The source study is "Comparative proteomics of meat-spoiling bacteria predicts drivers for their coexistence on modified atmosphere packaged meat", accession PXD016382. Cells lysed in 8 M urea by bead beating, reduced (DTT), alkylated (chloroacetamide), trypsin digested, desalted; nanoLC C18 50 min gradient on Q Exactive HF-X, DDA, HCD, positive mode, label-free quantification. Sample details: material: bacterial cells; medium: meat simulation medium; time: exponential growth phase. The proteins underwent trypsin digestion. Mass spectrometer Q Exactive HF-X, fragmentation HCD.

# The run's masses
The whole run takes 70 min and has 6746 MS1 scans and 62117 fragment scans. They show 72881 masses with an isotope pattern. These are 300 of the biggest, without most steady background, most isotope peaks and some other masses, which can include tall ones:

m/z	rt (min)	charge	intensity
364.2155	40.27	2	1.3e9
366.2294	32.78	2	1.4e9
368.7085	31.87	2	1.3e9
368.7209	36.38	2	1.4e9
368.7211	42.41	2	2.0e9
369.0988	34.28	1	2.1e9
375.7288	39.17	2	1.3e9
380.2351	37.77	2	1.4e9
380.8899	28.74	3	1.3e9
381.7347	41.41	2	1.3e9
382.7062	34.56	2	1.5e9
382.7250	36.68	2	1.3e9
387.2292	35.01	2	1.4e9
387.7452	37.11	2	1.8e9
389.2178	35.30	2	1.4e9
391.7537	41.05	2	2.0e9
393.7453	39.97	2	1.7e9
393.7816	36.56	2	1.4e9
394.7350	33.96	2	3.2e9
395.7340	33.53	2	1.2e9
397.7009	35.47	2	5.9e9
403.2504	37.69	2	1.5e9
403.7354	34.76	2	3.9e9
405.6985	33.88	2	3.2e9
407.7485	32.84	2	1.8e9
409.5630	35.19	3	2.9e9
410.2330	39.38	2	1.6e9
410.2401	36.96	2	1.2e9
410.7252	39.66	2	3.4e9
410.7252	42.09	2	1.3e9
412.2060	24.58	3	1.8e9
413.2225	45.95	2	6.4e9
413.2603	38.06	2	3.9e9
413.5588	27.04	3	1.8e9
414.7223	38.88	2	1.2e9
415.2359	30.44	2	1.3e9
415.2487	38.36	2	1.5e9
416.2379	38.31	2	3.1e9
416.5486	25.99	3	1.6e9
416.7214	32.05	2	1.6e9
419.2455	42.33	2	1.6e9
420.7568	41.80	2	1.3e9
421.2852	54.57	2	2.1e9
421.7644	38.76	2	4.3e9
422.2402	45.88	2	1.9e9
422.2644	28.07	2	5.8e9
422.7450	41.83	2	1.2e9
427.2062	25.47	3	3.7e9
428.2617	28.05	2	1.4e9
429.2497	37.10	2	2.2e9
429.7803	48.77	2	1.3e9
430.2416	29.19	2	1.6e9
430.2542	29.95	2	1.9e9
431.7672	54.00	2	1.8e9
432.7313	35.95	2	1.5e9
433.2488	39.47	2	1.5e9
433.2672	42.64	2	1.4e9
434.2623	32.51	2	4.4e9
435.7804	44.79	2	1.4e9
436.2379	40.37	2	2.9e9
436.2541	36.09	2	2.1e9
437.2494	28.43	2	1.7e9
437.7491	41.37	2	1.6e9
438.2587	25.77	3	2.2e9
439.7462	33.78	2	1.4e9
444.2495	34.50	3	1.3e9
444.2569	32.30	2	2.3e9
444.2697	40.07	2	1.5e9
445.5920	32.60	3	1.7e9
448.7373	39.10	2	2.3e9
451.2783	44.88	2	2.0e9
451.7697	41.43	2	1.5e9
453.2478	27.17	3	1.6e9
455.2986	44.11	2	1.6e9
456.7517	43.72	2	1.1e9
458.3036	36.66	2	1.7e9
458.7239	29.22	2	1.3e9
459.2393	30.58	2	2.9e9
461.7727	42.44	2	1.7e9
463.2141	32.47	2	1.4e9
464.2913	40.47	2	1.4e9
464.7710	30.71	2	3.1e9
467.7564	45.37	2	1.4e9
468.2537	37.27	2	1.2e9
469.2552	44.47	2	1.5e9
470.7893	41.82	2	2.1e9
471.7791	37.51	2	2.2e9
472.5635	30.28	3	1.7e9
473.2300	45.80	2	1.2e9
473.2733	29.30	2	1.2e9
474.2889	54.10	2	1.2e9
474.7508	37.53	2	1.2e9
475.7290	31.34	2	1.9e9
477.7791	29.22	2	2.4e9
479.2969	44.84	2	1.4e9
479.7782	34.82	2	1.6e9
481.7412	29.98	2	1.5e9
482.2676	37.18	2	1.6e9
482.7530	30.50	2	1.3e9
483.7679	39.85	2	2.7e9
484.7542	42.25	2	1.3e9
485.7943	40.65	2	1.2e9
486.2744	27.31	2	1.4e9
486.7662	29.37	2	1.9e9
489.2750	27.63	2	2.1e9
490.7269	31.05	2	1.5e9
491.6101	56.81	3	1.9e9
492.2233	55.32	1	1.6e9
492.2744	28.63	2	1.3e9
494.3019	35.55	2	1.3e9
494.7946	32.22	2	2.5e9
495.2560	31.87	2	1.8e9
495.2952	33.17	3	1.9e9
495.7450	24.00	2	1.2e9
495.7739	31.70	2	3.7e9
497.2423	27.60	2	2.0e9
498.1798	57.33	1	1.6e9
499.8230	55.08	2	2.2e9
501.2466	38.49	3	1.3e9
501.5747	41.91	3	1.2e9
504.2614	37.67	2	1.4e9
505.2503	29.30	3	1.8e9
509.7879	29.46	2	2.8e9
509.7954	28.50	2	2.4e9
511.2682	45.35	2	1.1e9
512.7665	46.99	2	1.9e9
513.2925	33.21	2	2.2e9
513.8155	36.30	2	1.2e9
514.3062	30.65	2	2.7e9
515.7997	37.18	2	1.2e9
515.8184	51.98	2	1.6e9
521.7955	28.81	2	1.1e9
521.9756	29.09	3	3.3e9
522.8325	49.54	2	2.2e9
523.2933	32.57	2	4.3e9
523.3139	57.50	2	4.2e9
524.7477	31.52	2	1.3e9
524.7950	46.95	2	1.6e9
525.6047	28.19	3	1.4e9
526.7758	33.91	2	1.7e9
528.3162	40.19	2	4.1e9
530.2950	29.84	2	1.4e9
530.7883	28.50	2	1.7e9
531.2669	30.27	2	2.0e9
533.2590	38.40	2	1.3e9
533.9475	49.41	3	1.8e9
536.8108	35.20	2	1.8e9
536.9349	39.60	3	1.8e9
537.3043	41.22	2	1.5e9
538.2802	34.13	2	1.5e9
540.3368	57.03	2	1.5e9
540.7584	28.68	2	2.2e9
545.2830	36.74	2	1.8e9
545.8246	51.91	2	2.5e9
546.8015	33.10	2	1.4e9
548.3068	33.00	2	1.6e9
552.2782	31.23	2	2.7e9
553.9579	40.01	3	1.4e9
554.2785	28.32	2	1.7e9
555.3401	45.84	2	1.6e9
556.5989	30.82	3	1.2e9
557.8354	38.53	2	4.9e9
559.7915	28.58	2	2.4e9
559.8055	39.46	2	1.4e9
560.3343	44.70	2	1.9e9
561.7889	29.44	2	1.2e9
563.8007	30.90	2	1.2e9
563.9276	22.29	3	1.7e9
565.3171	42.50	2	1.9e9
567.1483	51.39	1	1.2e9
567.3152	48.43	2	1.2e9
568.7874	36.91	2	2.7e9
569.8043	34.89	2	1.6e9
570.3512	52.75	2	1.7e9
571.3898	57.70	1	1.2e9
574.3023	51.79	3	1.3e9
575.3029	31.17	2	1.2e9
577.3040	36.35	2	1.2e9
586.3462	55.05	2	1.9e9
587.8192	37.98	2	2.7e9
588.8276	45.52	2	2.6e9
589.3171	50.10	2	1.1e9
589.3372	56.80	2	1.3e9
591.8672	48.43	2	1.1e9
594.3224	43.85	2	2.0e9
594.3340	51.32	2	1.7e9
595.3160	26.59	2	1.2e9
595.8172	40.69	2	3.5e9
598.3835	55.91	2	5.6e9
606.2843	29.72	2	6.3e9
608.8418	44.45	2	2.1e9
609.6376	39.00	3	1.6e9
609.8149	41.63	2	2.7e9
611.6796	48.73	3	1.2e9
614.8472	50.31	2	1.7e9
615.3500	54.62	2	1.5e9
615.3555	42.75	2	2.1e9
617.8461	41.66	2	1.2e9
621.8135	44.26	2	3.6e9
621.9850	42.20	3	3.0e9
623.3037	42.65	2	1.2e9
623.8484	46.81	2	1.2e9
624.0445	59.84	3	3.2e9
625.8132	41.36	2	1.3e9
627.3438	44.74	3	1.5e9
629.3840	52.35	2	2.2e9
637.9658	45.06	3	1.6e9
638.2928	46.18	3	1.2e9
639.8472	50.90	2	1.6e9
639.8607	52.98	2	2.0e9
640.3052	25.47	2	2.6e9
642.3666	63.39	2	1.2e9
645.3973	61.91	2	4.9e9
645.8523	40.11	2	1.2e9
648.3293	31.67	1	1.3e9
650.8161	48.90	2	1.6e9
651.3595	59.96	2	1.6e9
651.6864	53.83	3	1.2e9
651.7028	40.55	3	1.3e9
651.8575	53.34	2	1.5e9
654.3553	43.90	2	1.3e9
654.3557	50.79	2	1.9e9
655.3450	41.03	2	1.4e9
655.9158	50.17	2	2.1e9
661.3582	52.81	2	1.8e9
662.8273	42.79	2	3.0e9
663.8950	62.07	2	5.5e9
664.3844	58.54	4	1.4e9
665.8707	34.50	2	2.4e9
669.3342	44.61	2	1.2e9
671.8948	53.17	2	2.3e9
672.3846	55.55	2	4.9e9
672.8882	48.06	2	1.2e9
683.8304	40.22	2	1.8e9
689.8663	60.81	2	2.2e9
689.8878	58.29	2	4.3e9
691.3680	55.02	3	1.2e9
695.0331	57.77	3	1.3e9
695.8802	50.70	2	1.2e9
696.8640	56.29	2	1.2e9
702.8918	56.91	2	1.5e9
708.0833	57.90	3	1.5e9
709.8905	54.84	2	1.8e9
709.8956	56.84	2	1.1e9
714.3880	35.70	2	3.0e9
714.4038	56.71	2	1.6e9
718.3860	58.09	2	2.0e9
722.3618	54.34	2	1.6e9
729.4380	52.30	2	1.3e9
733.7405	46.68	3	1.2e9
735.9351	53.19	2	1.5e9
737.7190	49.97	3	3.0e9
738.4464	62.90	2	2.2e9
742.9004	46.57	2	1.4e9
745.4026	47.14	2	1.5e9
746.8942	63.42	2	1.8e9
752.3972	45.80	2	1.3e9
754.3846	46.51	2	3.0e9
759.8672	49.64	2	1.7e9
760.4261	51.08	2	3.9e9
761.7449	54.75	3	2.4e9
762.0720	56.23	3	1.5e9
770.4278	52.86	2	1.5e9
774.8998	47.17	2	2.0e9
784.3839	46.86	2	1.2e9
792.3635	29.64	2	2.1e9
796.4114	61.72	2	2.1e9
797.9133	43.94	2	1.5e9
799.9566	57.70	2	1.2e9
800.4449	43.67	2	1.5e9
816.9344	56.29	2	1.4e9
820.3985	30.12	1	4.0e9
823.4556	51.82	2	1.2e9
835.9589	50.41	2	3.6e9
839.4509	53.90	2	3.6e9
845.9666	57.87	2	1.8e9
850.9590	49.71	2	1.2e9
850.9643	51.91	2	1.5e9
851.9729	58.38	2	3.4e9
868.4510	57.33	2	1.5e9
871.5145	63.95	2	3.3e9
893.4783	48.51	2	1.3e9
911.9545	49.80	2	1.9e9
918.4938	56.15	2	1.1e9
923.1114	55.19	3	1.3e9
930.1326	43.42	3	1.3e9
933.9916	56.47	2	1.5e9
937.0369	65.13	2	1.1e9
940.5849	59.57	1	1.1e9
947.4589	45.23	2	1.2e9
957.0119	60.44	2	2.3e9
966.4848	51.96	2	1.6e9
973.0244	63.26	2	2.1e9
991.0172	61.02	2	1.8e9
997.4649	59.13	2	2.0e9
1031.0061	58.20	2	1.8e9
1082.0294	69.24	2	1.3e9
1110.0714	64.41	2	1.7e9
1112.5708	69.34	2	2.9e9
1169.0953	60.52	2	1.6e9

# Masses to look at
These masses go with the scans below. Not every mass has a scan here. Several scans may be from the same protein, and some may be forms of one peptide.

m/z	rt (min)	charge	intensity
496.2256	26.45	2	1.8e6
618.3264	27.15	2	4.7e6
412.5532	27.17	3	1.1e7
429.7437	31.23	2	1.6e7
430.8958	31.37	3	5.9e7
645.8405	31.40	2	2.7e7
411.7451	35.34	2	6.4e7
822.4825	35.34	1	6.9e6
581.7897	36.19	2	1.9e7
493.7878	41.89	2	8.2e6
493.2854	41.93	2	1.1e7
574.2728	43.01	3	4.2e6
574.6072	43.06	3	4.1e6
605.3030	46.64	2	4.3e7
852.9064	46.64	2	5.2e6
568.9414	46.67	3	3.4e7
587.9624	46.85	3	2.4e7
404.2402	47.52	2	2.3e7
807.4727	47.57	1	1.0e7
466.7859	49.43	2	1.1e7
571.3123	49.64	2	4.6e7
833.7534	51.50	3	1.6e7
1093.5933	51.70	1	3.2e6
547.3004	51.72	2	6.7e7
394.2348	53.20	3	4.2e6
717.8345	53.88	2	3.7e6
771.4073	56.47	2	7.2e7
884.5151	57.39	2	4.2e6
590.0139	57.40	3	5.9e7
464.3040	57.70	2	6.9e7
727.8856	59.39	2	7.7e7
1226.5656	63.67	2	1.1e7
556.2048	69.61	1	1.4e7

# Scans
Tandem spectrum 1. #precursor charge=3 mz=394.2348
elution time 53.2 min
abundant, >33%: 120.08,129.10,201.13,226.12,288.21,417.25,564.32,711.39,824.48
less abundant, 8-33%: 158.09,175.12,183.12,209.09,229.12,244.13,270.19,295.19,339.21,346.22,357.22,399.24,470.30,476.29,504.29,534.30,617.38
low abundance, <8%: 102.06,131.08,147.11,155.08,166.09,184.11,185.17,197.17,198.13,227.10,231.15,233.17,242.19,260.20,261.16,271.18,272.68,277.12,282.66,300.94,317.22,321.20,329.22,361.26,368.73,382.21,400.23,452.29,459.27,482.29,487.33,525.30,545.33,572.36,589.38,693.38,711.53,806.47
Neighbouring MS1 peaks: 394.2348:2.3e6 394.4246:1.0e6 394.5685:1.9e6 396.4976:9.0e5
Interpreted peaks:
mz,ion
175.12,y1 +R
288.21,y2 +L
417.25,y3 +E
564.32,y4 +F
282.66,y4^2
711.39,y5 +F
824.48,y6 +L
534.30,y8^2 +DK
229.12,b2 +LD
357.22,b3 +K
470.30,b4 +L
617.38,b5 +F
158.09,y1-17
271.18,y2-17
399.24,y3-18
693.38,y5-18
806.47,y6-18
525.30,y8-18^2
339.21,b3-18
452.29,b4-18
201.13,a2
329.22,a3
589.38,a5
233.17,internal LF-28
242.19,internal KL
244.13,internal DK
261.16,internal LF
277.12,internal FE
504.29,internal DKLF
102.06,imm(E)
120.08,imm(F)
Match: LDKLFFELR
Estimated probability: 0.99
From: Metal-dependent carboxypeptidase (CKN69_10345, A0A7Z8G4R0)

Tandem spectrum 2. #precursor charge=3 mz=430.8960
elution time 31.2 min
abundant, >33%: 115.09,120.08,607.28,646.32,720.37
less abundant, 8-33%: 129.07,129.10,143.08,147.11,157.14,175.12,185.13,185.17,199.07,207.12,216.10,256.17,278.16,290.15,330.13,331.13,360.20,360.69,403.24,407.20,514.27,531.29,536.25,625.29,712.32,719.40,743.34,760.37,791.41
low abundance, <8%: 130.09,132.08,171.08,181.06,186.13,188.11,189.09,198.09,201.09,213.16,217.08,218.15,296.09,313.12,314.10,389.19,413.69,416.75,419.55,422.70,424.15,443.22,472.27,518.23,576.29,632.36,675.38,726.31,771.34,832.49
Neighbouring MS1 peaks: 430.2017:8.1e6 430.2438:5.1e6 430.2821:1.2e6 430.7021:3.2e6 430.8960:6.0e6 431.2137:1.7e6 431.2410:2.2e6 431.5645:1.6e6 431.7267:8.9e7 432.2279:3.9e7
Interpreted peaks:
mz,ion
147.11,y1 +K
632.36,y5
719.40,y6 +S
360.20,y6^2
832.49,y7 +L
416.75,y7^2
129.10,y1-18
130.09,y1-17
472.27,y8-18^2
313.12,b3-17
Match: NQSELSDELKK
Estimated probability: 0.90
From: Metal-dependent carboxypeptidase (CKN69_10345, A0A7Z8G4R0)
Probably mixed in: AAIAEEMK (2+), giving b2 143.08, b3 256.17, y2 278.16, y3 407.20, y4 536.25, y5 607.28, y6 720.37, y7 791.41

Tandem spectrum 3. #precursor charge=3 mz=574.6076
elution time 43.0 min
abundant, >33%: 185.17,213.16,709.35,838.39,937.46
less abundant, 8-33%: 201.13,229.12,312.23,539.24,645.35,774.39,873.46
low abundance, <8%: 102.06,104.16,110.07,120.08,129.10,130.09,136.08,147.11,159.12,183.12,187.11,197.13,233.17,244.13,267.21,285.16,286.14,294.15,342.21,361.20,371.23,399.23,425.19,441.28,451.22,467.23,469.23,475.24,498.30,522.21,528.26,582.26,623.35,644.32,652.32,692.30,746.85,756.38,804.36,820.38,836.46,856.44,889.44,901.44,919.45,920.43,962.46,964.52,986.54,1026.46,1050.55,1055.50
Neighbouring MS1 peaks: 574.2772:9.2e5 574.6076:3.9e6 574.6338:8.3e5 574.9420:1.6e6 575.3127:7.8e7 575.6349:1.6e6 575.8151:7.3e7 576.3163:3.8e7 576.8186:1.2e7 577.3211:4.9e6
Interpreted peaks:
mz,ion
1026.46,y8
582.26,y9^2 +H
746.85,y12^2 +DTI
804.36,y13^2 +D
229.12,b2 +LD
962.46,y8-64
774.39,b7-18
201.13,a2
110.07,imm(H)
120.08,imm(F)
Match: LDDTIHPFM[+15.9949]QSMNR picked at isotope +1
Estimated probability: 0.20
Close rivals: LDDTIHPFMQSM[+15.9949]NR picked at isotope +1, 0.05
Localization is not certain.
From: Metal-dependent carboxypeptidase (CKN69_10345, A0A7Z8G4R0), if the peptide is right

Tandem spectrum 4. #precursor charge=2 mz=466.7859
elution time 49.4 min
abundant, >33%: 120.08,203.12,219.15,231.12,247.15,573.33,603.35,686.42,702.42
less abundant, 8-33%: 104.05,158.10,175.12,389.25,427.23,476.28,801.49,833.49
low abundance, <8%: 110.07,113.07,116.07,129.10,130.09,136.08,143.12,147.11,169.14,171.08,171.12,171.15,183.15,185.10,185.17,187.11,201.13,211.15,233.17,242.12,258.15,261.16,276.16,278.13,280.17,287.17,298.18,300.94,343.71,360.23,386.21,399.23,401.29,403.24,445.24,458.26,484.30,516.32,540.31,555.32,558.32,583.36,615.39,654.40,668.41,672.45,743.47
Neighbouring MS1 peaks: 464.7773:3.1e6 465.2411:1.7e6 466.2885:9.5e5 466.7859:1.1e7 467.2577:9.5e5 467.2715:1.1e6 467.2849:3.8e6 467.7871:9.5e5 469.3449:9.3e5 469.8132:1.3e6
Interpreted peaks:
mz,ion
147.11,y1 +K
276.16,y2 +E
389.25,y3 +L
476.28,y4 +S
573.33,y5 +P
287.17,y5^2
686.42,y6 +L
343.71,y6^2
833.49,y7 +F
247.15,b2 +VF
360.23,b3 +L
129.10,y1-18
130.09,y1-17
258.15,y2-18
458.26,y4-18
555.32,y5-18
668.41,y6-18
219.15,a2
183.15,internal LP-28
185.10,internal PS
201.13,internal SL
211.15,internal LP
233.17,internal FL-28
261.16,internal FL
280.17,internal LPS-18
298.18,internal LPS
427.23,internal PSLE
120.08,imm(F)
Match: VFLPSLEK
Estimated probability: 0.90
From: Metal-dependent carboxypeptidase (CKN69_10345, A0A7Z8G4R0)
Probably mixed in: MVVSLLDR (2+), giving y1 175.12, b2 231.12, y3 403.24, y4 516.32, y5 603.35, y6 702.42, y7 801.49

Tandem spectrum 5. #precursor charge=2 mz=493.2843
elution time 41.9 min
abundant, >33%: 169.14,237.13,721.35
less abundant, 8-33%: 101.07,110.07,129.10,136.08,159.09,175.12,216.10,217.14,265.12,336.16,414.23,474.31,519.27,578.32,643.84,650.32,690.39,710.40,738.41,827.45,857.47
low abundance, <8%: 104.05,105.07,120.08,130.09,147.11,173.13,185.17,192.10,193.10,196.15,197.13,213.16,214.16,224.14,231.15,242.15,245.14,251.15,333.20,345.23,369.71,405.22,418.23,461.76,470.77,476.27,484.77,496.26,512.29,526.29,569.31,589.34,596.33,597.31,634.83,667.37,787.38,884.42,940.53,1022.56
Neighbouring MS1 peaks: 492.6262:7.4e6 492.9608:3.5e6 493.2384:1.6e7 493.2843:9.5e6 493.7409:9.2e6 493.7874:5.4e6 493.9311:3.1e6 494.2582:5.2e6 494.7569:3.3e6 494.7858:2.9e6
Interpreted peaks:
mz,ion
147.11,y1 +K
333.20,y2 +W
496.26,y3 +Y
597.31,y4 +T
710.40,y5 +I
857.47,y6 +F
129.10,y1-18
130.09,y1-17
484.77,precursor-17^2
120.08,imm(F)
136.08,imm(Y)
159.09,imm(W)
Match: KFITYWK
Estimated probability: 0.90
From: Metal-dependent carboxypeptidase (CKN69_10345, A0A7Z8G4R0)
Probably mixed in: TYAMTGWR (2+), giving y1 175.12, b2 265.12, b3 336.16, y3 418.23, y4 519.27, y5 650.32, y6 721.35, y7 884.42

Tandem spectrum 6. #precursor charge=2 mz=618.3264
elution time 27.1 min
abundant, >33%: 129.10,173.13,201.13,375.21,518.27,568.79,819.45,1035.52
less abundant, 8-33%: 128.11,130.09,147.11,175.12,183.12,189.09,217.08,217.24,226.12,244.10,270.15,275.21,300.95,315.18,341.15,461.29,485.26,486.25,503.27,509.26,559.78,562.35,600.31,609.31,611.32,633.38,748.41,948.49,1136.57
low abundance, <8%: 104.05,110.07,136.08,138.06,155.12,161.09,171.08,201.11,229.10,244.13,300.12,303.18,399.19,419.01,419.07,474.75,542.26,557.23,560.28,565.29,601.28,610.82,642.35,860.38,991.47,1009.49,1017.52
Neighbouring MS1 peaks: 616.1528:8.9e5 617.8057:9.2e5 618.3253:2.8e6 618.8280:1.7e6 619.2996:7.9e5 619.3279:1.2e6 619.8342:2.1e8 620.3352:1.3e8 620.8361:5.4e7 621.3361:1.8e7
Interpreted peaks:
mz,ion
147.11,y1 +K
275.21,y2 +K
461.29,y3 +W
562.35,y4 +T
633.38,y5 +A
748.41,y6 +D
819.45,y7 +A
948.49,y8 +E
474.75,y8^2
1035.52,y9 +S
518.27,y9^2
1136.57,y10 +T
568.79,y10^2
201.13,b2 +VT
129.10,y1-18
130.09,y1-17
1017.52,y9-18
509.26,y9-18^2
559.78,y10-18^2
560.28,y10-17^2
183.12,b2-18
270.15,b3-18
399.19,b4-18
173.13,a2
161.09,internal TS-28
171.08,internal TS-18
189.09,internal TS
217.08,internal SE
Match: VTSEADATWKK
Estimated probability: 0.99
From: Metal-dependent carboxypeptidase (CKN69_10345, A0A7Z8G4R0)

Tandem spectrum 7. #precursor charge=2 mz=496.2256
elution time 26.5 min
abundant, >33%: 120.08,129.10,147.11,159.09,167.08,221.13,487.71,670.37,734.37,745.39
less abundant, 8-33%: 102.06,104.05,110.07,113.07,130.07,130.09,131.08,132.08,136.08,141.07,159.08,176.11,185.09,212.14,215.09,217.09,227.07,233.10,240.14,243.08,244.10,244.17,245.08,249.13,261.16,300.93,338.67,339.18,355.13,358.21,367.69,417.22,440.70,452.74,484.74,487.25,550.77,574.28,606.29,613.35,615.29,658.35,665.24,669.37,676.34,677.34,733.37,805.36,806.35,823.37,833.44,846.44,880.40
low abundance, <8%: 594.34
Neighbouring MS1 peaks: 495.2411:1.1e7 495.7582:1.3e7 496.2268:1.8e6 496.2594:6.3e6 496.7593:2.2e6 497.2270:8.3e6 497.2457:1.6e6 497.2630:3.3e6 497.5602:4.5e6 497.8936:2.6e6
Interpreted peaks: nothing assigned
Match: no peptide assigned

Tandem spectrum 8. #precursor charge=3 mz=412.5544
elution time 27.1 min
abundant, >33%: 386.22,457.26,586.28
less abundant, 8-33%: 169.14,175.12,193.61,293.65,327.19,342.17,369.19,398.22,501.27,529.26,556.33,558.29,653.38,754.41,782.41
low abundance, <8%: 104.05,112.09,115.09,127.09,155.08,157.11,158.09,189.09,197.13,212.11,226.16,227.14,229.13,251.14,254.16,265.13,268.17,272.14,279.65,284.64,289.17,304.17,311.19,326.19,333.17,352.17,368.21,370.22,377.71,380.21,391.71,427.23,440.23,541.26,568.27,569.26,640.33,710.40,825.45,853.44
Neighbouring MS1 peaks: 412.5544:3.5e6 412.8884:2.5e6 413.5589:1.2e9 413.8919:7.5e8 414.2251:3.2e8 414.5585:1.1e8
Interpreted peaks: nothing assigned
Match: VTSEADATWKK
Estimated probability: 0.60
From: Metal-dependent carboxypeptidase (CKN69_10345, A0A7Z8G4R0), if the peptide is right

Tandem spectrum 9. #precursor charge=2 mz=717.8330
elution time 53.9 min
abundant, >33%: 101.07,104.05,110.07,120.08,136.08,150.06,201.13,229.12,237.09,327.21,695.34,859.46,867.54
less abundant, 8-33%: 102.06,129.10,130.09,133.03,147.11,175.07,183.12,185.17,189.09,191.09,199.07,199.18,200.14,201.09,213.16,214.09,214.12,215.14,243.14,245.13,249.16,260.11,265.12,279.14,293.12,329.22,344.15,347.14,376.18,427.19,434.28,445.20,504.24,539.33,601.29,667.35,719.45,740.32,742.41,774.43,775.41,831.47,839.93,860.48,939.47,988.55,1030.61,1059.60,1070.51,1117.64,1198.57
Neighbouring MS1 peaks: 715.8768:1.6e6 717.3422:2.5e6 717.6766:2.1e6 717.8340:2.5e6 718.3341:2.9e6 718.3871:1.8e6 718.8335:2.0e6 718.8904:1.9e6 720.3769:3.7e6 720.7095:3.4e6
Interpreted peaks:
mz,ion
150.06,y1 +M
237.09,y2 +S
740.32,y6
229.12,b2 +LD
344.15,b3 +D
445.20,b4 +T
695.34,b6 +IH
939.47,b8 +PF
1070.51,b9 +M
1198.57,b10 +Q
347.14,y3-18
427.19,b4-18
201.13,a2
667.35,a6
504.24,internal PFMQ
101.07,imm(Q)
104.05,imm(M)
110.07,imm(H)
120.08,imm(F)
Match: LDDTIHPFMQSM
Estimated probability: 0.99
From: Metal-dependent carboxypeptidase (CKN69_10345, A0A7Z8G4R0)

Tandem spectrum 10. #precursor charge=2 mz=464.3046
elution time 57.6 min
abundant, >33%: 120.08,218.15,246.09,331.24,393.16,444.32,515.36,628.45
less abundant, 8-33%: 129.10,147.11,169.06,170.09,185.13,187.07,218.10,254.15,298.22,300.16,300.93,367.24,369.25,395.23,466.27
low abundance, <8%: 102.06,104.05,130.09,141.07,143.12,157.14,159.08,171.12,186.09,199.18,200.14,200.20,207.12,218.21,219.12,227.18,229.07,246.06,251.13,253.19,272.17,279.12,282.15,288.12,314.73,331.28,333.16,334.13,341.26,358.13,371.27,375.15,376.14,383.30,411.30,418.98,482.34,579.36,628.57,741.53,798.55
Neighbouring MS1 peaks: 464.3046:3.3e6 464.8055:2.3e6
Interpreted peaks:
mz,ion
147.11,y1 +K
218.15,y2 +A
331.24,y3 +L
444.32,y4 +I
515.36,y5 +A
628.45,y6 +L
314.73,y6^2
741.53,y7 +I
371.27,y7^2
798.55,y8 +G
187.07,b2 +EG
300.16,b3 +I
129.10,y1-18
130.09,y1-17
200.14,y2-18
169.06,b2-18
282.15,b3-18
395.23,b4-18
466.27,b5-18
579.36,b6-18
102.06,a1
159.08,a2
272.17,a3
143.12,internal GI-28
157.14,internal LA-28
171.12,internal GI
185.13,internal LA
199.18,internal IL-28
227.18,internal IL
298.22,internal ILA
369.25,internal AILA
411.30,internal ILAI
Match: EGILAILAK
Estimated probability: 0.99
From: Metal-dependent carboxypeptidase (CKN69_10345, A0A7Z8G4R0)

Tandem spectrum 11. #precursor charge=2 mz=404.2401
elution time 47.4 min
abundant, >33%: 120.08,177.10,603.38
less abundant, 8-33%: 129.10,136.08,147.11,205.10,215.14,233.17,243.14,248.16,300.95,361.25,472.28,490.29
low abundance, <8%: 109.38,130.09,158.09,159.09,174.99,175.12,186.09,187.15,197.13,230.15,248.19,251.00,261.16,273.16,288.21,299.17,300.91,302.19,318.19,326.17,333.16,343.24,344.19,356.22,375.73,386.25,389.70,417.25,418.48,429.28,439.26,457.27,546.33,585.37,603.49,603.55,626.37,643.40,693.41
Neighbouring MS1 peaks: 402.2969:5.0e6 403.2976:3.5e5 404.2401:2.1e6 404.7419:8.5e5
Interpreted peaks:
mz,ion
147.11,y1 +K
248.16,y2 +T
361.25,y3 +L
490.29,y4 +E
603.38,y5 +L
302.19,y5^2
375.73,y6^2 +F
205.10,b2 +GF
318.19,b3 +L
129.10,y1-18
130.09,y1-17
230.15,y2-18
343.24,y3-18
472.28,y4-18
585.37,y5-18
177.10,a2
187.15,internal LT-28
197.13,internal LT-18
215.14,internal LT
233.17,internal FL-28
243.14,internal LE
261.16,internal FL
326.17,internal ELT-18
344.19,internal ELT
356.22,internal LEL
457.27,internal LELT
120.08,imm(F)
Match: GFLELTK
Estimated probability: 0.95
From: Metal-dependent carboxypeptidase (CKN69_10345, A0A7Z8G4R0)

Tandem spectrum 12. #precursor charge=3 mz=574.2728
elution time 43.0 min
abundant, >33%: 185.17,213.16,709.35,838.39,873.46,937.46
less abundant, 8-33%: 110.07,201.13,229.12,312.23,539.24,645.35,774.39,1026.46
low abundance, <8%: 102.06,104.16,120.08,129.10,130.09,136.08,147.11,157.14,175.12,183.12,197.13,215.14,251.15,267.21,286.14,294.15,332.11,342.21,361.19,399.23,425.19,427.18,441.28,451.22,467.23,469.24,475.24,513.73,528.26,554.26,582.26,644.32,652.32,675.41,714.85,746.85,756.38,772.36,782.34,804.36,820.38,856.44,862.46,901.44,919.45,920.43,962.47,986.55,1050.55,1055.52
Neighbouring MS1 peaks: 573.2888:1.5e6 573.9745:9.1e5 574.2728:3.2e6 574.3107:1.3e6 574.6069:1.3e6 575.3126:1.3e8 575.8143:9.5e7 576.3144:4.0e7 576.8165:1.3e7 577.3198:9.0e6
Interpreted peaks:
mz,ion
175.12,y1 +R
782.34,y6
1026.46,y8 +PF
513.73,y8^2
582.26,y9^2 +H
746.85,y12^2 +DTI
804.36,y13^2 +D
229.12,b2 +LD
962.47,y8-64
714.85,y12-64^2
772.36,y13-64^2
427.18,b4-18
774.39,b7-18
201.13,a2
110.07,imm(H)
120.08,imm(F)
Match: LDDTIHPFM[+15.9949]QSMNR
Estimated probability: 0.65
Close rivals: LDDTIHPFMQSM[+15.9949]NR, 0.20
Localization is not certain.
From: Metal-dependent carboxypeptidase (CKN69_10345, A0A7Z8G4R0)

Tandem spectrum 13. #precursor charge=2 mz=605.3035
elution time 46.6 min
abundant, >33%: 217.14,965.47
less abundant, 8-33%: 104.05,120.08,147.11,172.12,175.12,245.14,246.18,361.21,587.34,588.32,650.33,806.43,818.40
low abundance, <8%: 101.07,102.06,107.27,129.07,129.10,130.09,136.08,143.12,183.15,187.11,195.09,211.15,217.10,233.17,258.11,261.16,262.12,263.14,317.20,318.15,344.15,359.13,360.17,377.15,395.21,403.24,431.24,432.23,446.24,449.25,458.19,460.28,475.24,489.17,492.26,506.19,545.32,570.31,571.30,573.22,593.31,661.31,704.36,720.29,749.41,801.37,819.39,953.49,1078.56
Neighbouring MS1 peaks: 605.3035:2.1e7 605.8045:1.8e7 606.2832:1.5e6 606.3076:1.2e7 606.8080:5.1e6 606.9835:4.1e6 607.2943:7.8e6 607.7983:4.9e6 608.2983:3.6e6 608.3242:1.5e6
Interpreted peaks:
mz,ion
147.11,y1 +K
246.18,y2 +V
361.21,y3 +D
460.28,y4 +V
704.36,y6 +DE
818.40,y7 +N
965.47,y8 +F
1078.56,y9 +I
245.14,b2 +MI
129.10,y1-18
130.09,y1-17
801.37,y7-17
217.14,a2
233.17,internal IF-28
261.16,internal IF
262.12,internal FN
344.15,internal DEV
359.13,internal NDE
458.19,internal NDEV
506.19,internal FNDE
102.06,imm(E)
104.05,imm(M)
120.08,imm(F)
Match: MIFNDEVDVK
Estimated probability: 0.99
From: Metal-dependent carboxypeptidase (CKN69_10345, A0A7Z8G4R0)
Probably mixed in: GAEFGVGFEAAR (2+), giving b2 129.07, y1 175.12, b3 258.11, y3 317.20, y4 446.24, y5 593.31, y6 650.33, y7 749.41, y8 806.43, y9 953.49

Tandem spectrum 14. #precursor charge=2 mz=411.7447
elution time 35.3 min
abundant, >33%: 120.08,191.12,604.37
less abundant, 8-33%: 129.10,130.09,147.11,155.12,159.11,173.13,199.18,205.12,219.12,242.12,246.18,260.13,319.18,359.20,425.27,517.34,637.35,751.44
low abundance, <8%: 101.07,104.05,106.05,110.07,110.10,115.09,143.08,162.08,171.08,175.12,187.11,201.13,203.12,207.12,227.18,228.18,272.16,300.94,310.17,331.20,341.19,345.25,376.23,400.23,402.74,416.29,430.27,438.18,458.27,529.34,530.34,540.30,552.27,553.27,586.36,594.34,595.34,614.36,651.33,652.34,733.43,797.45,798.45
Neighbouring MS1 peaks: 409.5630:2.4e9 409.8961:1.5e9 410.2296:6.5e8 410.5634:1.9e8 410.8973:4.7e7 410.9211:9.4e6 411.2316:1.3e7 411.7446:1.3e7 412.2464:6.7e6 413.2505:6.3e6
Interpreted peaks:
mz,ion
147.11,y1 +K
246.18,y2 +V
345.25,y3 +V
416.29,y4 +A
517.34,y5 +T
604.37,y6 +S
751.44,y7 +F
376.23,y7^2
219.12,b2 +AF
129.10,y1-18
130.09,y1-17
586.36,y6-18
733.43,y7-18
191.12,a2
402.74,precursor-18^2
242.12,internal STA-18
260.13,internal STA
272.16,internal TAV
359.20,internal STAV
120.08,imm(F)
Match: AFSTAVVK
Estimated probability: 0.99
From: Metal-dependent carboxypeptidase (CKN69_10345, A0A7Z8G4R0)

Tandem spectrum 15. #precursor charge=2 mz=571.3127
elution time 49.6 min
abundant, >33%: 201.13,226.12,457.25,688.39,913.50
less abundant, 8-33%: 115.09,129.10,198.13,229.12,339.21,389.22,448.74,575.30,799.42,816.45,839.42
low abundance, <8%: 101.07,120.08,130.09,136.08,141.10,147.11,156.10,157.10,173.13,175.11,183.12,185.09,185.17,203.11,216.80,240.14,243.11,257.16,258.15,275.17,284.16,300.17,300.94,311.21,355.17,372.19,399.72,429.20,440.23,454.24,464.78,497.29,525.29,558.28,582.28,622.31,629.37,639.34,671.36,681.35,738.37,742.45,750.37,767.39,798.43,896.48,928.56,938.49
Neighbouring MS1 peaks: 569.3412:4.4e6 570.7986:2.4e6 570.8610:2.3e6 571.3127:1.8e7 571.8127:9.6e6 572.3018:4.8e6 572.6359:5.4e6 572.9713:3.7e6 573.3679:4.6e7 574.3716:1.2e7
Interpreted peaks:
mz,ion
147.11,y1 +K
275.17,y2 +Q
389.22,y3 +N
575.30,y4 +W
688.39,y5 +I
816.45,y6 +Q
913.50,y7 +P
457.25,y7^2
229.12,b2 +DL
454.24,b4 +PQ
129.10,y1-18
130.09,y1-17
257.16,y2-18
258.15,y2-17
372.19,y3-17
558.28,y4-17
671.36,y5-17
799.42,y6-17
896.48,y7-17
448.74,y7-17^2
201.13,a2
198.13,internal PQ-28
226.12,internal PQ
243.11,internal NQ
300.17,internal IW
339.21,internal LPQ
429.20,internal WNQ
639.34,internal PQIWN
767.39,internal PQIWNQ
101.07,imm(Q)
Match: DLPQIWNQK
Estimated probability: 0.99
From: Metal-dependent carboxypeptidase (CKN69_10345, A0A7Z8G4R0)

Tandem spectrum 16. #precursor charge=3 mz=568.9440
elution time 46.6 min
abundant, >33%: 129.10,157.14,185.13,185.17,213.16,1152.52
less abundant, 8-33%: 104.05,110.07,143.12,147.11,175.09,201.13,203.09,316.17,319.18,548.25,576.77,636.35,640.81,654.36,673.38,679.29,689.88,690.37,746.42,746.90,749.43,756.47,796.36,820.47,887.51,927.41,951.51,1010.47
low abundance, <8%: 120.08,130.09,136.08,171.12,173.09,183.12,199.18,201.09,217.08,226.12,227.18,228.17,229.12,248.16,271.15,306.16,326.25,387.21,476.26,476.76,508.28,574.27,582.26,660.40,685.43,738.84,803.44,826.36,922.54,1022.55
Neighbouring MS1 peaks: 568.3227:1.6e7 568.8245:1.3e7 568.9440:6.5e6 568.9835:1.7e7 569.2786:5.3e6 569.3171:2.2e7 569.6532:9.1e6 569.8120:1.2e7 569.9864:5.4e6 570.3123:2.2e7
Interpreted peaks:
mz,ion
1010.47,y8
574.27,y9^2 +H
738.84,y12^2 +DTI
796.36,y13^2 +D
229.12,b2 +LD
201.13,a2
104.05,imm(M)
110.07,imm(H)
120.08,imm(F)
Match: LDDTIHPFMQSMNR
Estimated probability: 0.85
From: Metal-dependent carboxypeptidase (CKN69_10345, A0A7Z8G4R0)
Probably mixed in: VILVKPQTFMNDSGR (3+), giving b2 213.16, y3 319.18, b3 326.25, y5 548.25, y6 679.29, y7 826.36, y8 927.41, y10 1152.52

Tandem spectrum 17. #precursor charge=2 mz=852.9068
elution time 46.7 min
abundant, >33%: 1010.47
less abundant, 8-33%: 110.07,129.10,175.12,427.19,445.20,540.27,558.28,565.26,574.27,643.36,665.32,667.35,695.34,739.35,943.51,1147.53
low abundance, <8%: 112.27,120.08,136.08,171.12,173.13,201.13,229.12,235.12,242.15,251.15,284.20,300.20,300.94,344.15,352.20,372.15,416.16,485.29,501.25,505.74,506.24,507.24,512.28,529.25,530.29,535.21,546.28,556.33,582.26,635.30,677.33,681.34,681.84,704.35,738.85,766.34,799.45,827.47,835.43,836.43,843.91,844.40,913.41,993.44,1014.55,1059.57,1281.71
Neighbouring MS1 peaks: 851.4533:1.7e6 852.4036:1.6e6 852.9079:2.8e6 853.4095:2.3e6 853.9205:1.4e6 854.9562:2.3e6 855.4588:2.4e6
The same neutral mass as scan 16, in a different charge state and at about the same time. Shared peaks include scan 16's b2, y8, y9^2 and y12^2.
Interpreted peaks:
mz,ion
175.12,y1 +R
507.24,y4 +SMN
635.30,y5 +Q
766.34,y6 +M
913.41,y7 +F
1010.47,y8 +P
505.74,y8^2
1147.53,y9 +H
574.27,y9^2
681.34,y11^2 +TI
738.85,y12^2 +D
229.12,b2 +LD
344.15,b3 +D
445.20,b4 +T
558.28,b5 +I
695.34,b6 +H
993.44,y8-17
565.26,y9-18^2
427.19,b4-18
540.27,b5-18
677.33,b6-18
201.13,a2
530.29,a5
667.35,a6
843.91,precursor-18^2
844.40,precursor-17^2
235.12,internal HP
251.15,internal IH
352.20,internal TIH
110.07,imm(H)
120.08,imm(F)
681.84,y11^2 isotope
739.35,y12^2 isotope
Match: LDDTIHPFMQSMNR
Estimated probability: 0.99
From: Metal-dependent carboxypeptidase (CKN69_10345, A0A7Z8G4R0)

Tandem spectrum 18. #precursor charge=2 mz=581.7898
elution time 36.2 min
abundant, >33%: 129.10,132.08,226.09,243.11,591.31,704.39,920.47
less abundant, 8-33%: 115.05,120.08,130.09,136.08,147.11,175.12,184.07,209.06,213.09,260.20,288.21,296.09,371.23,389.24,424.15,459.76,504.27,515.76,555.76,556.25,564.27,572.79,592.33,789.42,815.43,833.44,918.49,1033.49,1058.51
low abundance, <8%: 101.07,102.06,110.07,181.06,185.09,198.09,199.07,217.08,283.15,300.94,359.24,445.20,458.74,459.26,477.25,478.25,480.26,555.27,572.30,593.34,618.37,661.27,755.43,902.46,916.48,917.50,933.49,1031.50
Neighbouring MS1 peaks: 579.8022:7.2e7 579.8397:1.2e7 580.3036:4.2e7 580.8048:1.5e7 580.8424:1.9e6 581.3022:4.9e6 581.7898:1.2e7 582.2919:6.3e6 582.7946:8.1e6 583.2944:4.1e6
Compared with scan 2, this peptide measures about 128.10 Da lighter. Shared peaks include that scan's y1. Moved by the same mass: that scan's y5 to 504.27 (y4 here), y6 to 591.31 (y5 here), y7 to 704.39 (y6 here).
Interpreted peaks:
mz,ion
147.11,y1 +K
260.20,y2 +L
389.24,y3 +E
504.27,y4 +D
591.31,y5 +S
704.39,y6 +L
833.44,y7 +E
920.47,y8 +S
243.11,b2 +NQ
129.10,y1-18
130.09,y1-17
371.23,y3-18
815.43,y7-18
902.46,y8-18
1031.50,y9-17
515.76,y9-18^2
226.09,b2-17
572.79,precursor-18^2
199.07,internal SE-18
217.08,internal SE
445.20,internal ELSD
101.07,imm(Q)
102.06,imm(E)
Match: NQSELSDELK
Estimated probability: 0.99
From: Metal-dependent carboxypeptidase (CKN69_10345, A0A7Z8G4R0)

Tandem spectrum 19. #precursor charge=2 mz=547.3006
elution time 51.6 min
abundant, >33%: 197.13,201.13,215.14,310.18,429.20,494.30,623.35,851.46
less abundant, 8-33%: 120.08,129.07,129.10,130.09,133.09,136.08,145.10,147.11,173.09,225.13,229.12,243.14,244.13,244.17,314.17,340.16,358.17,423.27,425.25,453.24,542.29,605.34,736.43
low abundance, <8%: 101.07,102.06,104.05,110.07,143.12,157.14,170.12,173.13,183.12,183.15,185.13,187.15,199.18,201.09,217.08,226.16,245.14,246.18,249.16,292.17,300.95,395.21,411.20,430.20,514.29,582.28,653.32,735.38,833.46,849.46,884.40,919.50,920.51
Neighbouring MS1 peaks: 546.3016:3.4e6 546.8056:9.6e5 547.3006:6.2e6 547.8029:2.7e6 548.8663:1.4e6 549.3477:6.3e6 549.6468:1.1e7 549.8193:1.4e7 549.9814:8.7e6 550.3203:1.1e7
Interpreted peaks:
mz,ion
147.11,y1 +K
310.18,y2 +Y
423.27,y3 +I
494.30,y4 +A
623.35,y5 +E
736.43,y6 +L
851.46,y7 +D
243.14,b2 +EI
358.17,b3 +D
129.10,y1-18
130.09,y1-17
292.17,y2-18
605.34,y5-18
833.46,y7-18
225.13,b2-18
340.16,b3-18
453.24,b4-18
582.28,b5-18
653.32,b6-18
102.06,a1
215.14,a2
157.14,internal AI-28
185.13,internal AI
201.13,internal ID-28
229.12,internal ID
314.17,internal LEA
429.20,internal DLEA
136.08,imm(Y)
Match: EIDLEAIYK
Estimated probability: 0.99
From: Metal-dependent carboxypeptidase (CKN69_10345, A0A7Z8G4R0)

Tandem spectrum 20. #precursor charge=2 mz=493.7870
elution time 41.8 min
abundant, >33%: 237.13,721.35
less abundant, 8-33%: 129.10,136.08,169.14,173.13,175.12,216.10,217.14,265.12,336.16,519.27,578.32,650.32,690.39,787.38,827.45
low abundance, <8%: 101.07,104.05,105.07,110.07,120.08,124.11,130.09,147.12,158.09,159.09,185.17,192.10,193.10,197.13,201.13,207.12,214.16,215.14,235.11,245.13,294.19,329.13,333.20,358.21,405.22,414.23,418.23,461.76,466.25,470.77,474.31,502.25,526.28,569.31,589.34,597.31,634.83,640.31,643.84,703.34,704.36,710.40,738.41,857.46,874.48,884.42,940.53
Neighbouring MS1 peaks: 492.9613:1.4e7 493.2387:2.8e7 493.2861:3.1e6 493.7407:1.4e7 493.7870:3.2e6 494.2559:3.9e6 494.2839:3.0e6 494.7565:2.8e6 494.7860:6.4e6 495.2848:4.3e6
Interpreted peaks:
mz,ion
147.12,y1 +K
333.20,y2 +W
597.31,y4 +TY
710.40,y5 +I
857.46,y6 +F
129.10,y1-18
130.09,y1-17
120.08,imm(F)
136.08,imm(Y)
159.09,imm(W)
Match: KFITYWK picked at isotope +1
Estimated probability: 0.80
From: Metal-dependent carboxypeptidase (CKN69_10345, A0A7Z8G4R0), if the peptide is right

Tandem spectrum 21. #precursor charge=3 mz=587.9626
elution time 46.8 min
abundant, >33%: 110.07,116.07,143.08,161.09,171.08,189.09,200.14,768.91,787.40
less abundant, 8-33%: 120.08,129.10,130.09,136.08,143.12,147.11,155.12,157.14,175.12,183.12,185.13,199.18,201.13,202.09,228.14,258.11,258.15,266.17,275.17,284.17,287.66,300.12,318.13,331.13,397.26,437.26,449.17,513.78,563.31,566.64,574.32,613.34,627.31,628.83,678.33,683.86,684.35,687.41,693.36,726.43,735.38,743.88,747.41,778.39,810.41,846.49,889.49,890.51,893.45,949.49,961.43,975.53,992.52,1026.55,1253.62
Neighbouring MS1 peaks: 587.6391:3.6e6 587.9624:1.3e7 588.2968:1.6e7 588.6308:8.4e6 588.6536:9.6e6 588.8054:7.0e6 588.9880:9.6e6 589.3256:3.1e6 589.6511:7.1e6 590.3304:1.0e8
Interpreted peaks:
mz,ion
147.11,y1 +K
284.17,y2 +H
397.26,y3 +L
613.34,y5 +SE
726.43,y6 +L
889.49,y7 +Y
1026.55,y8 +H
513.78,y8^2
563.31,y9^2 +V
628.83,y10^2 +M
693.36,y11^2 +E
743.88,y12^2 +T
787.40,y13^2 +S
189.09,b2 +ST
129.10,y1-18
130.09,y1-17
266.17,y2-18
684.35,y11-18^2
778.39,y13-18^2
171.08,b2-18
258.11,b3-18
161.09,a2
183.12,internal LS-18
201.13,internal LS
300.12,internal STE-18
318.13,internal STE
110.07,imm(H)
136.08,imm(Y)
Match: STSTEMVHYLSELHK
Estimated probability: 0.99
From: Metal-dependent carboxypeptidase (CKN69_10345, A0A7Z8G4R0)
Probably mixed in: NSEVWETLAK (2+), giving b2 202.09, b3 331.13, y6 747.41, y7 846.49, y8 975.53

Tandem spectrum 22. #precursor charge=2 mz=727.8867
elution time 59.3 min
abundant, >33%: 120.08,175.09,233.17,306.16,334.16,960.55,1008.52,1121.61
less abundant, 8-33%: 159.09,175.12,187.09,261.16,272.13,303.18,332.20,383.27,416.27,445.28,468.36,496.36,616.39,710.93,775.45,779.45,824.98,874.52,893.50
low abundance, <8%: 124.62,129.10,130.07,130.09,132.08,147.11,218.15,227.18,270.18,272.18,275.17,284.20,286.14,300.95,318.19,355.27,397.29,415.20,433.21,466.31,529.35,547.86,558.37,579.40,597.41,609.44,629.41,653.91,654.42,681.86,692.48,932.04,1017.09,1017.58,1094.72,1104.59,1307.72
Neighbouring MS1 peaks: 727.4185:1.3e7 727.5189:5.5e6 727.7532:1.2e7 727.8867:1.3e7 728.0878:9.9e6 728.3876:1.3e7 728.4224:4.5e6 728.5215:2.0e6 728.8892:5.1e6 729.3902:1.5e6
Interpreted peaks:
mz,ion
175.12,y1 +R
303.18,y2 +Q
416.27,y3 +L
529.35,y4 +L
616.39,y5 +S
779.45,y6 +Y
893.50,y7 +N
1008.52,y8 +D
1121.61,y9 +L
334.16,b2 +FW
306.16,a2
227.18,internal LL
415.20,internal WLD
120.08,imm(F)
159.09,imm(W)
Match: FWLDNYSLLQR
Estimated probability: 0.99
From: Metal-dependent carboxypeptidase (CKN69_10345, A0A7Z8G4R0)

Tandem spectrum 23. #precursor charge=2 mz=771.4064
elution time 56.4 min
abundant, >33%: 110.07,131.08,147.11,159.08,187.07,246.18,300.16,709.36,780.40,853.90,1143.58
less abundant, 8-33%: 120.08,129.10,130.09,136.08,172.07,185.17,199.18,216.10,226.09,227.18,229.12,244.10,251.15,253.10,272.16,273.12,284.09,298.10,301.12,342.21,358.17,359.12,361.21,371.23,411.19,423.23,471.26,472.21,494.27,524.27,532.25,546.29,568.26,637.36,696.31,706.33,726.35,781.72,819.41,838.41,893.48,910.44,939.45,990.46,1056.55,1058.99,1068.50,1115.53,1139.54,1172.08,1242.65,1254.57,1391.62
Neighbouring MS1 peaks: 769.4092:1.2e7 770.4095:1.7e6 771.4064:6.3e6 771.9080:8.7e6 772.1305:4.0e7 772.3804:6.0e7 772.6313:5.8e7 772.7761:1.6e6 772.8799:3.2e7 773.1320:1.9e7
Interpreted peaks:
mz,ion
147.11,y1 +K
423.23,y3 +FE
494.27,y4 +A
709.36,y6 +SQ
780.40,y7 +A
893.48,y8 +L
1056.55,y9 +Y
1143.58,y10 +S
1242.65,y11 +V
187.07,b2 +GE
300.16,b3 +L
129.10,y1-18
130.09,y1-17
159.08,a2
272.16,a3
216.10,internal SQ
342.21,internal ELV
120.08,imm(F)
136.08,imm(Y)
Match: GELVSYLASQAFEK
Estimated probability: 0.99
From: Metal-dependent carboxypeptidase (CKN69_10345, A0A7Z8G4R0)

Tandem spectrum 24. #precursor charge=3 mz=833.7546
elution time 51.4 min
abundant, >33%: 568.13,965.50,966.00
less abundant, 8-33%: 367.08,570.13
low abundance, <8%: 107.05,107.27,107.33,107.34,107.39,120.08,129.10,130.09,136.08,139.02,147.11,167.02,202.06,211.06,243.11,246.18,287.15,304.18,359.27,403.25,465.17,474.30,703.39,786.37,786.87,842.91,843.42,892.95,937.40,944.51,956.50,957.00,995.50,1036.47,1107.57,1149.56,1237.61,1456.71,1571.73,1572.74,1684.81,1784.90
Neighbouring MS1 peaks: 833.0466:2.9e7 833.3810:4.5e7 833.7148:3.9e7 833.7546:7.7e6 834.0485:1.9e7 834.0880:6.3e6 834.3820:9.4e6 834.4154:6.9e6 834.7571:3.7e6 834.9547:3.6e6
Interpreted peaks:
mz,ion
147.11,y1 +K
703.39,y7
995.50,y9 +YE
1237.61,y11 +NQ
937.40,b8
1036.47,b9 +V
1149.56,b10 +L
129.10,y1-18
130.09,y1-17
136.08,imm(Y)
Match: KDEATNYDVLLNQYEPGMTVAK
Estimated probability: 0.90
From: a variant or close relative of Metal-dependent carboxypeptidase (CKN69_10345, A0A7Z8G4R0)

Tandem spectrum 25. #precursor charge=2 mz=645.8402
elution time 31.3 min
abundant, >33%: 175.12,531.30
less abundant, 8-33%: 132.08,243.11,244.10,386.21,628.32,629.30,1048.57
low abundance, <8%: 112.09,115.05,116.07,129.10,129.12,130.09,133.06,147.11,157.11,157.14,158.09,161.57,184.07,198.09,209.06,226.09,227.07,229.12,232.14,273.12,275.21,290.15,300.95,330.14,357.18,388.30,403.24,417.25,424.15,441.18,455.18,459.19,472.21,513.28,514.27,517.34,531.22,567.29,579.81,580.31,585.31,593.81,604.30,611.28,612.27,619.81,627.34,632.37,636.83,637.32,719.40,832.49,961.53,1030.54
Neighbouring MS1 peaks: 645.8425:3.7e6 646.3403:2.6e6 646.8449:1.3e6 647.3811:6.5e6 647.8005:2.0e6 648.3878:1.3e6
Same neutral mass as scan 2, in a different charge state and at about the same time. The peaks in common include that scan's y1, y5, y6 and y7.
Interpreted peaks:
mz,ion
147.11,y1 +K
275.21,y2 +K
388.30,y3 +L
517.34,y4 +E
632.37,y5 +D
719.40,y6 +S
832.49,y7 +L
961.53,y8 +E
1048.57,y9 +S
243.11,b2 +NQ
330.14,b3 +S
459.19,b4 +E
129.10,y1-18
130.09,y1-17
579.81,y10-18^2
580.31,y10-17^2
226.09,b2-17
441.18,b4-18
636.83,precursor-18^2
637.32,precursor-17^2
Match: NQSELSDELKK
Estimated probability: 0.99
From: Metal-dependent carboxypeptidase (CKN69_10345, A0A7Z8G4R0)

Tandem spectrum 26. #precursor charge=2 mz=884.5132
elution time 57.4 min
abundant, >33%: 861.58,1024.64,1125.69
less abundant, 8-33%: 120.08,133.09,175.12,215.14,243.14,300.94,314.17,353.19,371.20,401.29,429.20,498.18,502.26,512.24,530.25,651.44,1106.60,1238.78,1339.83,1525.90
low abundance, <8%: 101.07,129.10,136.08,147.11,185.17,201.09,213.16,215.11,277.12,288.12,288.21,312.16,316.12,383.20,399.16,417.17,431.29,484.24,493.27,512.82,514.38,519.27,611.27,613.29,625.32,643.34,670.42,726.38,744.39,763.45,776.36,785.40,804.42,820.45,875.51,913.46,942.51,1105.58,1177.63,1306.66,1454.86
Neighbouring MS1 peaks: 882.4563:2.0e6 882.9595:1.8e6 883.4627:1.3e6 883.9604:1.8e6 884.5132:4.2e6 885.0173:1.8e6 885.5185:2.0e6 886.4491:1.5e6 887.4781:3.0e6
Interpreted peaks:
mz,ion
175.12,y1 +R
288.21,y2 +I
401.29,y3 +I
514.38,y4 +I
651.44,y5 +H
861.58,y7 +PI
431.29,y7^2
1024.64,y8 +Y
512.82,y8^2
1125.69,y9 +T
1238.78,y10 +L
1339.83,y11 +T
670.42,y11^2
1454.86,y12 +D
1525.90,y13 +A
763.45,y13^2
243.14,b2 +IE
314.17,b3 +A
429.20,b4 +D
530.25,b5 +T
643.34,b6 +L
744.39,b7 +T
512.24,b5-18
625.32,b6-18
726.38,b7-18
215.14,a2
502.26,a5
875.51,precursor-18^2
201.09,internal EA
288.12,internal ADT
316.12,internal EAD
417.17,internal EADT
136.08,imm(Y)
Match: IEADTLTYPIHIIIR
Estimated probability: 0.98
From: Metal-dependent carboxypeptidase (CKN69_10345, A0A7Z8G4R0)

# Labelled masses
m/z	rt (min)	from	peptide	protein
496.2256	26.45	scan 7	no label	-
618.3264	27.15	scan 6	VTSEADATWKK	Metal-dependent carboxypeptidase (A0A7Z8G4R0)
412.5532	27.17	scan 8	VTSEADATWKK (uncertain)	Metal-dependent carboxypeptidase (A0A7Z8G4R0), if the peptide is right
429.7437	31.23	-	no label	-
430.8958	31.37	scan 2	NQSELSDELKK	Metal-dependent carboxypeptidase (A0A7Z8G4R0)
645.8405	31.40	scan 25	NQSELSDELKK	Metal-dependent carboxypeptidase (A0A7Z8G4R0)
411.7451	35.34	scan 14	AFSTAVVK	Metal-dependent carboxypeptidase (A0A7Z8G4R0)
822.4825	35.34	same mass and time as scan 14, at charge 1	AFSTAVVK	Metal-dependent carboxypeptidase (A0A7Z8G4R0)
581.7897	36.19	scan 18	NQSELSDELK	Metal-dependent carboxypeptidase (A0A7Z8G4R0)
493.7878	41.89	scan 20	KFITYWK picked at isotope +1 (uncertain)	Metal-dependent carboxypeptidase (A0A7Z8G4R0), if the peptide is right
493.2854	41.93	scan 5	KFITYWK	Metal-dependent carboxypeptidase (A0A7Z8G4R0)
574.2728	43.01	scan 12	LDDTIHPFM[+15.9949]QSMNR (site uncertain)	Metal-dependent carboxypeptidase (A0A7Z8G4R0)
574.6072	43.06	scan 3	LDDTIHPFM[+15.9949]QSMNR picked at isotope +1 (only a guess)	Metal-dependent carboxypeptidase (A0A7Z8G4R0), if the peptide is right
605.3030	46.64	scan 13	MIFNDEVDVK	Metal-dependent carboxypeptidase (A0A7Z8G4R0)
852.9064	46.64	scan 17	LDDTIHPFMQSMNR	Metal-dependent carboxypeptidase (A0A7Z8G4R0)
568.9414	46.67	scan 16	LDDTIHPFMQSMNR	Metal-dependent carboxypeptidase (A0A7Z8G4R0)
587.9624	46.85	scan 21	STSTEMVHYLSELHK	Metal-dependent carboxypeptidase (A0A7Z8G4R0)
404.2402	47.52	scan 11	GFLELTK	Metal-dependent carboxypeptidase (A0A7Z8G4R0)
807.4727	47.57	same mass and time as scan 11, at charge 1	GFLELTK	Metal-dependent carboxypeptidase (A0A7Z8G4R0)
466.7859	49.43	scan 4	VFLPSLEK	Metal-dependent carboxypeptidase (A0A7Z8G4R0)
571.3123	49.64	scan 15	DLPQIWNQK	Metal-dependent carboxypeptidase (A0A7Z8G4R0)
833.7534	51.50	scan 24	KDEATNYDVLLNQYEPGMTVAK	a variant or close relative of Metal-dependent carboxypeptidase (A0A7Z8G4R0)
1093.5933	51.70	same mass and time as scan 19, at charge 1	EIDLEAIYK	Metal-dependent carboxypeptidase (A0A7Z8G4R0)
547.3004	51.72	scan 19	EIDLEAIYK	Metal-dependent carboxypeptidase (A0A7Z8G4R0)
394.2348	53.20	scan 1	LDKLFFELR	Metal-dependent carboxypeptidase (A0A7Z8G4R0)
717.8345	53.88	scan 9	LDDTIHPFMQSM	Metal-dependent carboxypeptidase (A0A7Z8G4R0)
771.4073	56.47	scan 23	GELVSYLASQAFEK	Metal-dependent carboxypeptidase (A0A7Z8G4R0)
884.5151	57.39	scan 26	IEADTLTYPIHIIIR	Metal-dependent carboxypeptidase (A0A7Z8G4R0)
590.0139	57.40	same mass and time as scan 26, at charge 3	IEADTLTYPIHIIIR	Metal-dependent carboxypeptidase (A0A7Z8G4R0)
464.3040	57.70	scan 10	EGILAILAK	Metal-dependent carboxypeptidase (A0A7Z8G4R0)
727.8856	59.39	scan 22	FWLDNYSLLQR	Metal-dependent carboxypeptidase (A0A7Z8G4R0)
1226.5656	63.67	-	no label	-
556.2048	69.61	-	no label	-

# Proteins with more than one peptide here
- Scans 1, 2, 4, 5, 6, 9, 10, 11, 12, 13, 14, 15, 16, 17, 18, 19, 21, 22, 23, 24, 25 and 26: 19 peptides of Metal-dependent carboxypeptidase (CKN69_10345, A0A7Z8G4R0) or of its close relatives. Scans 3, 8 and 20 may belong here too.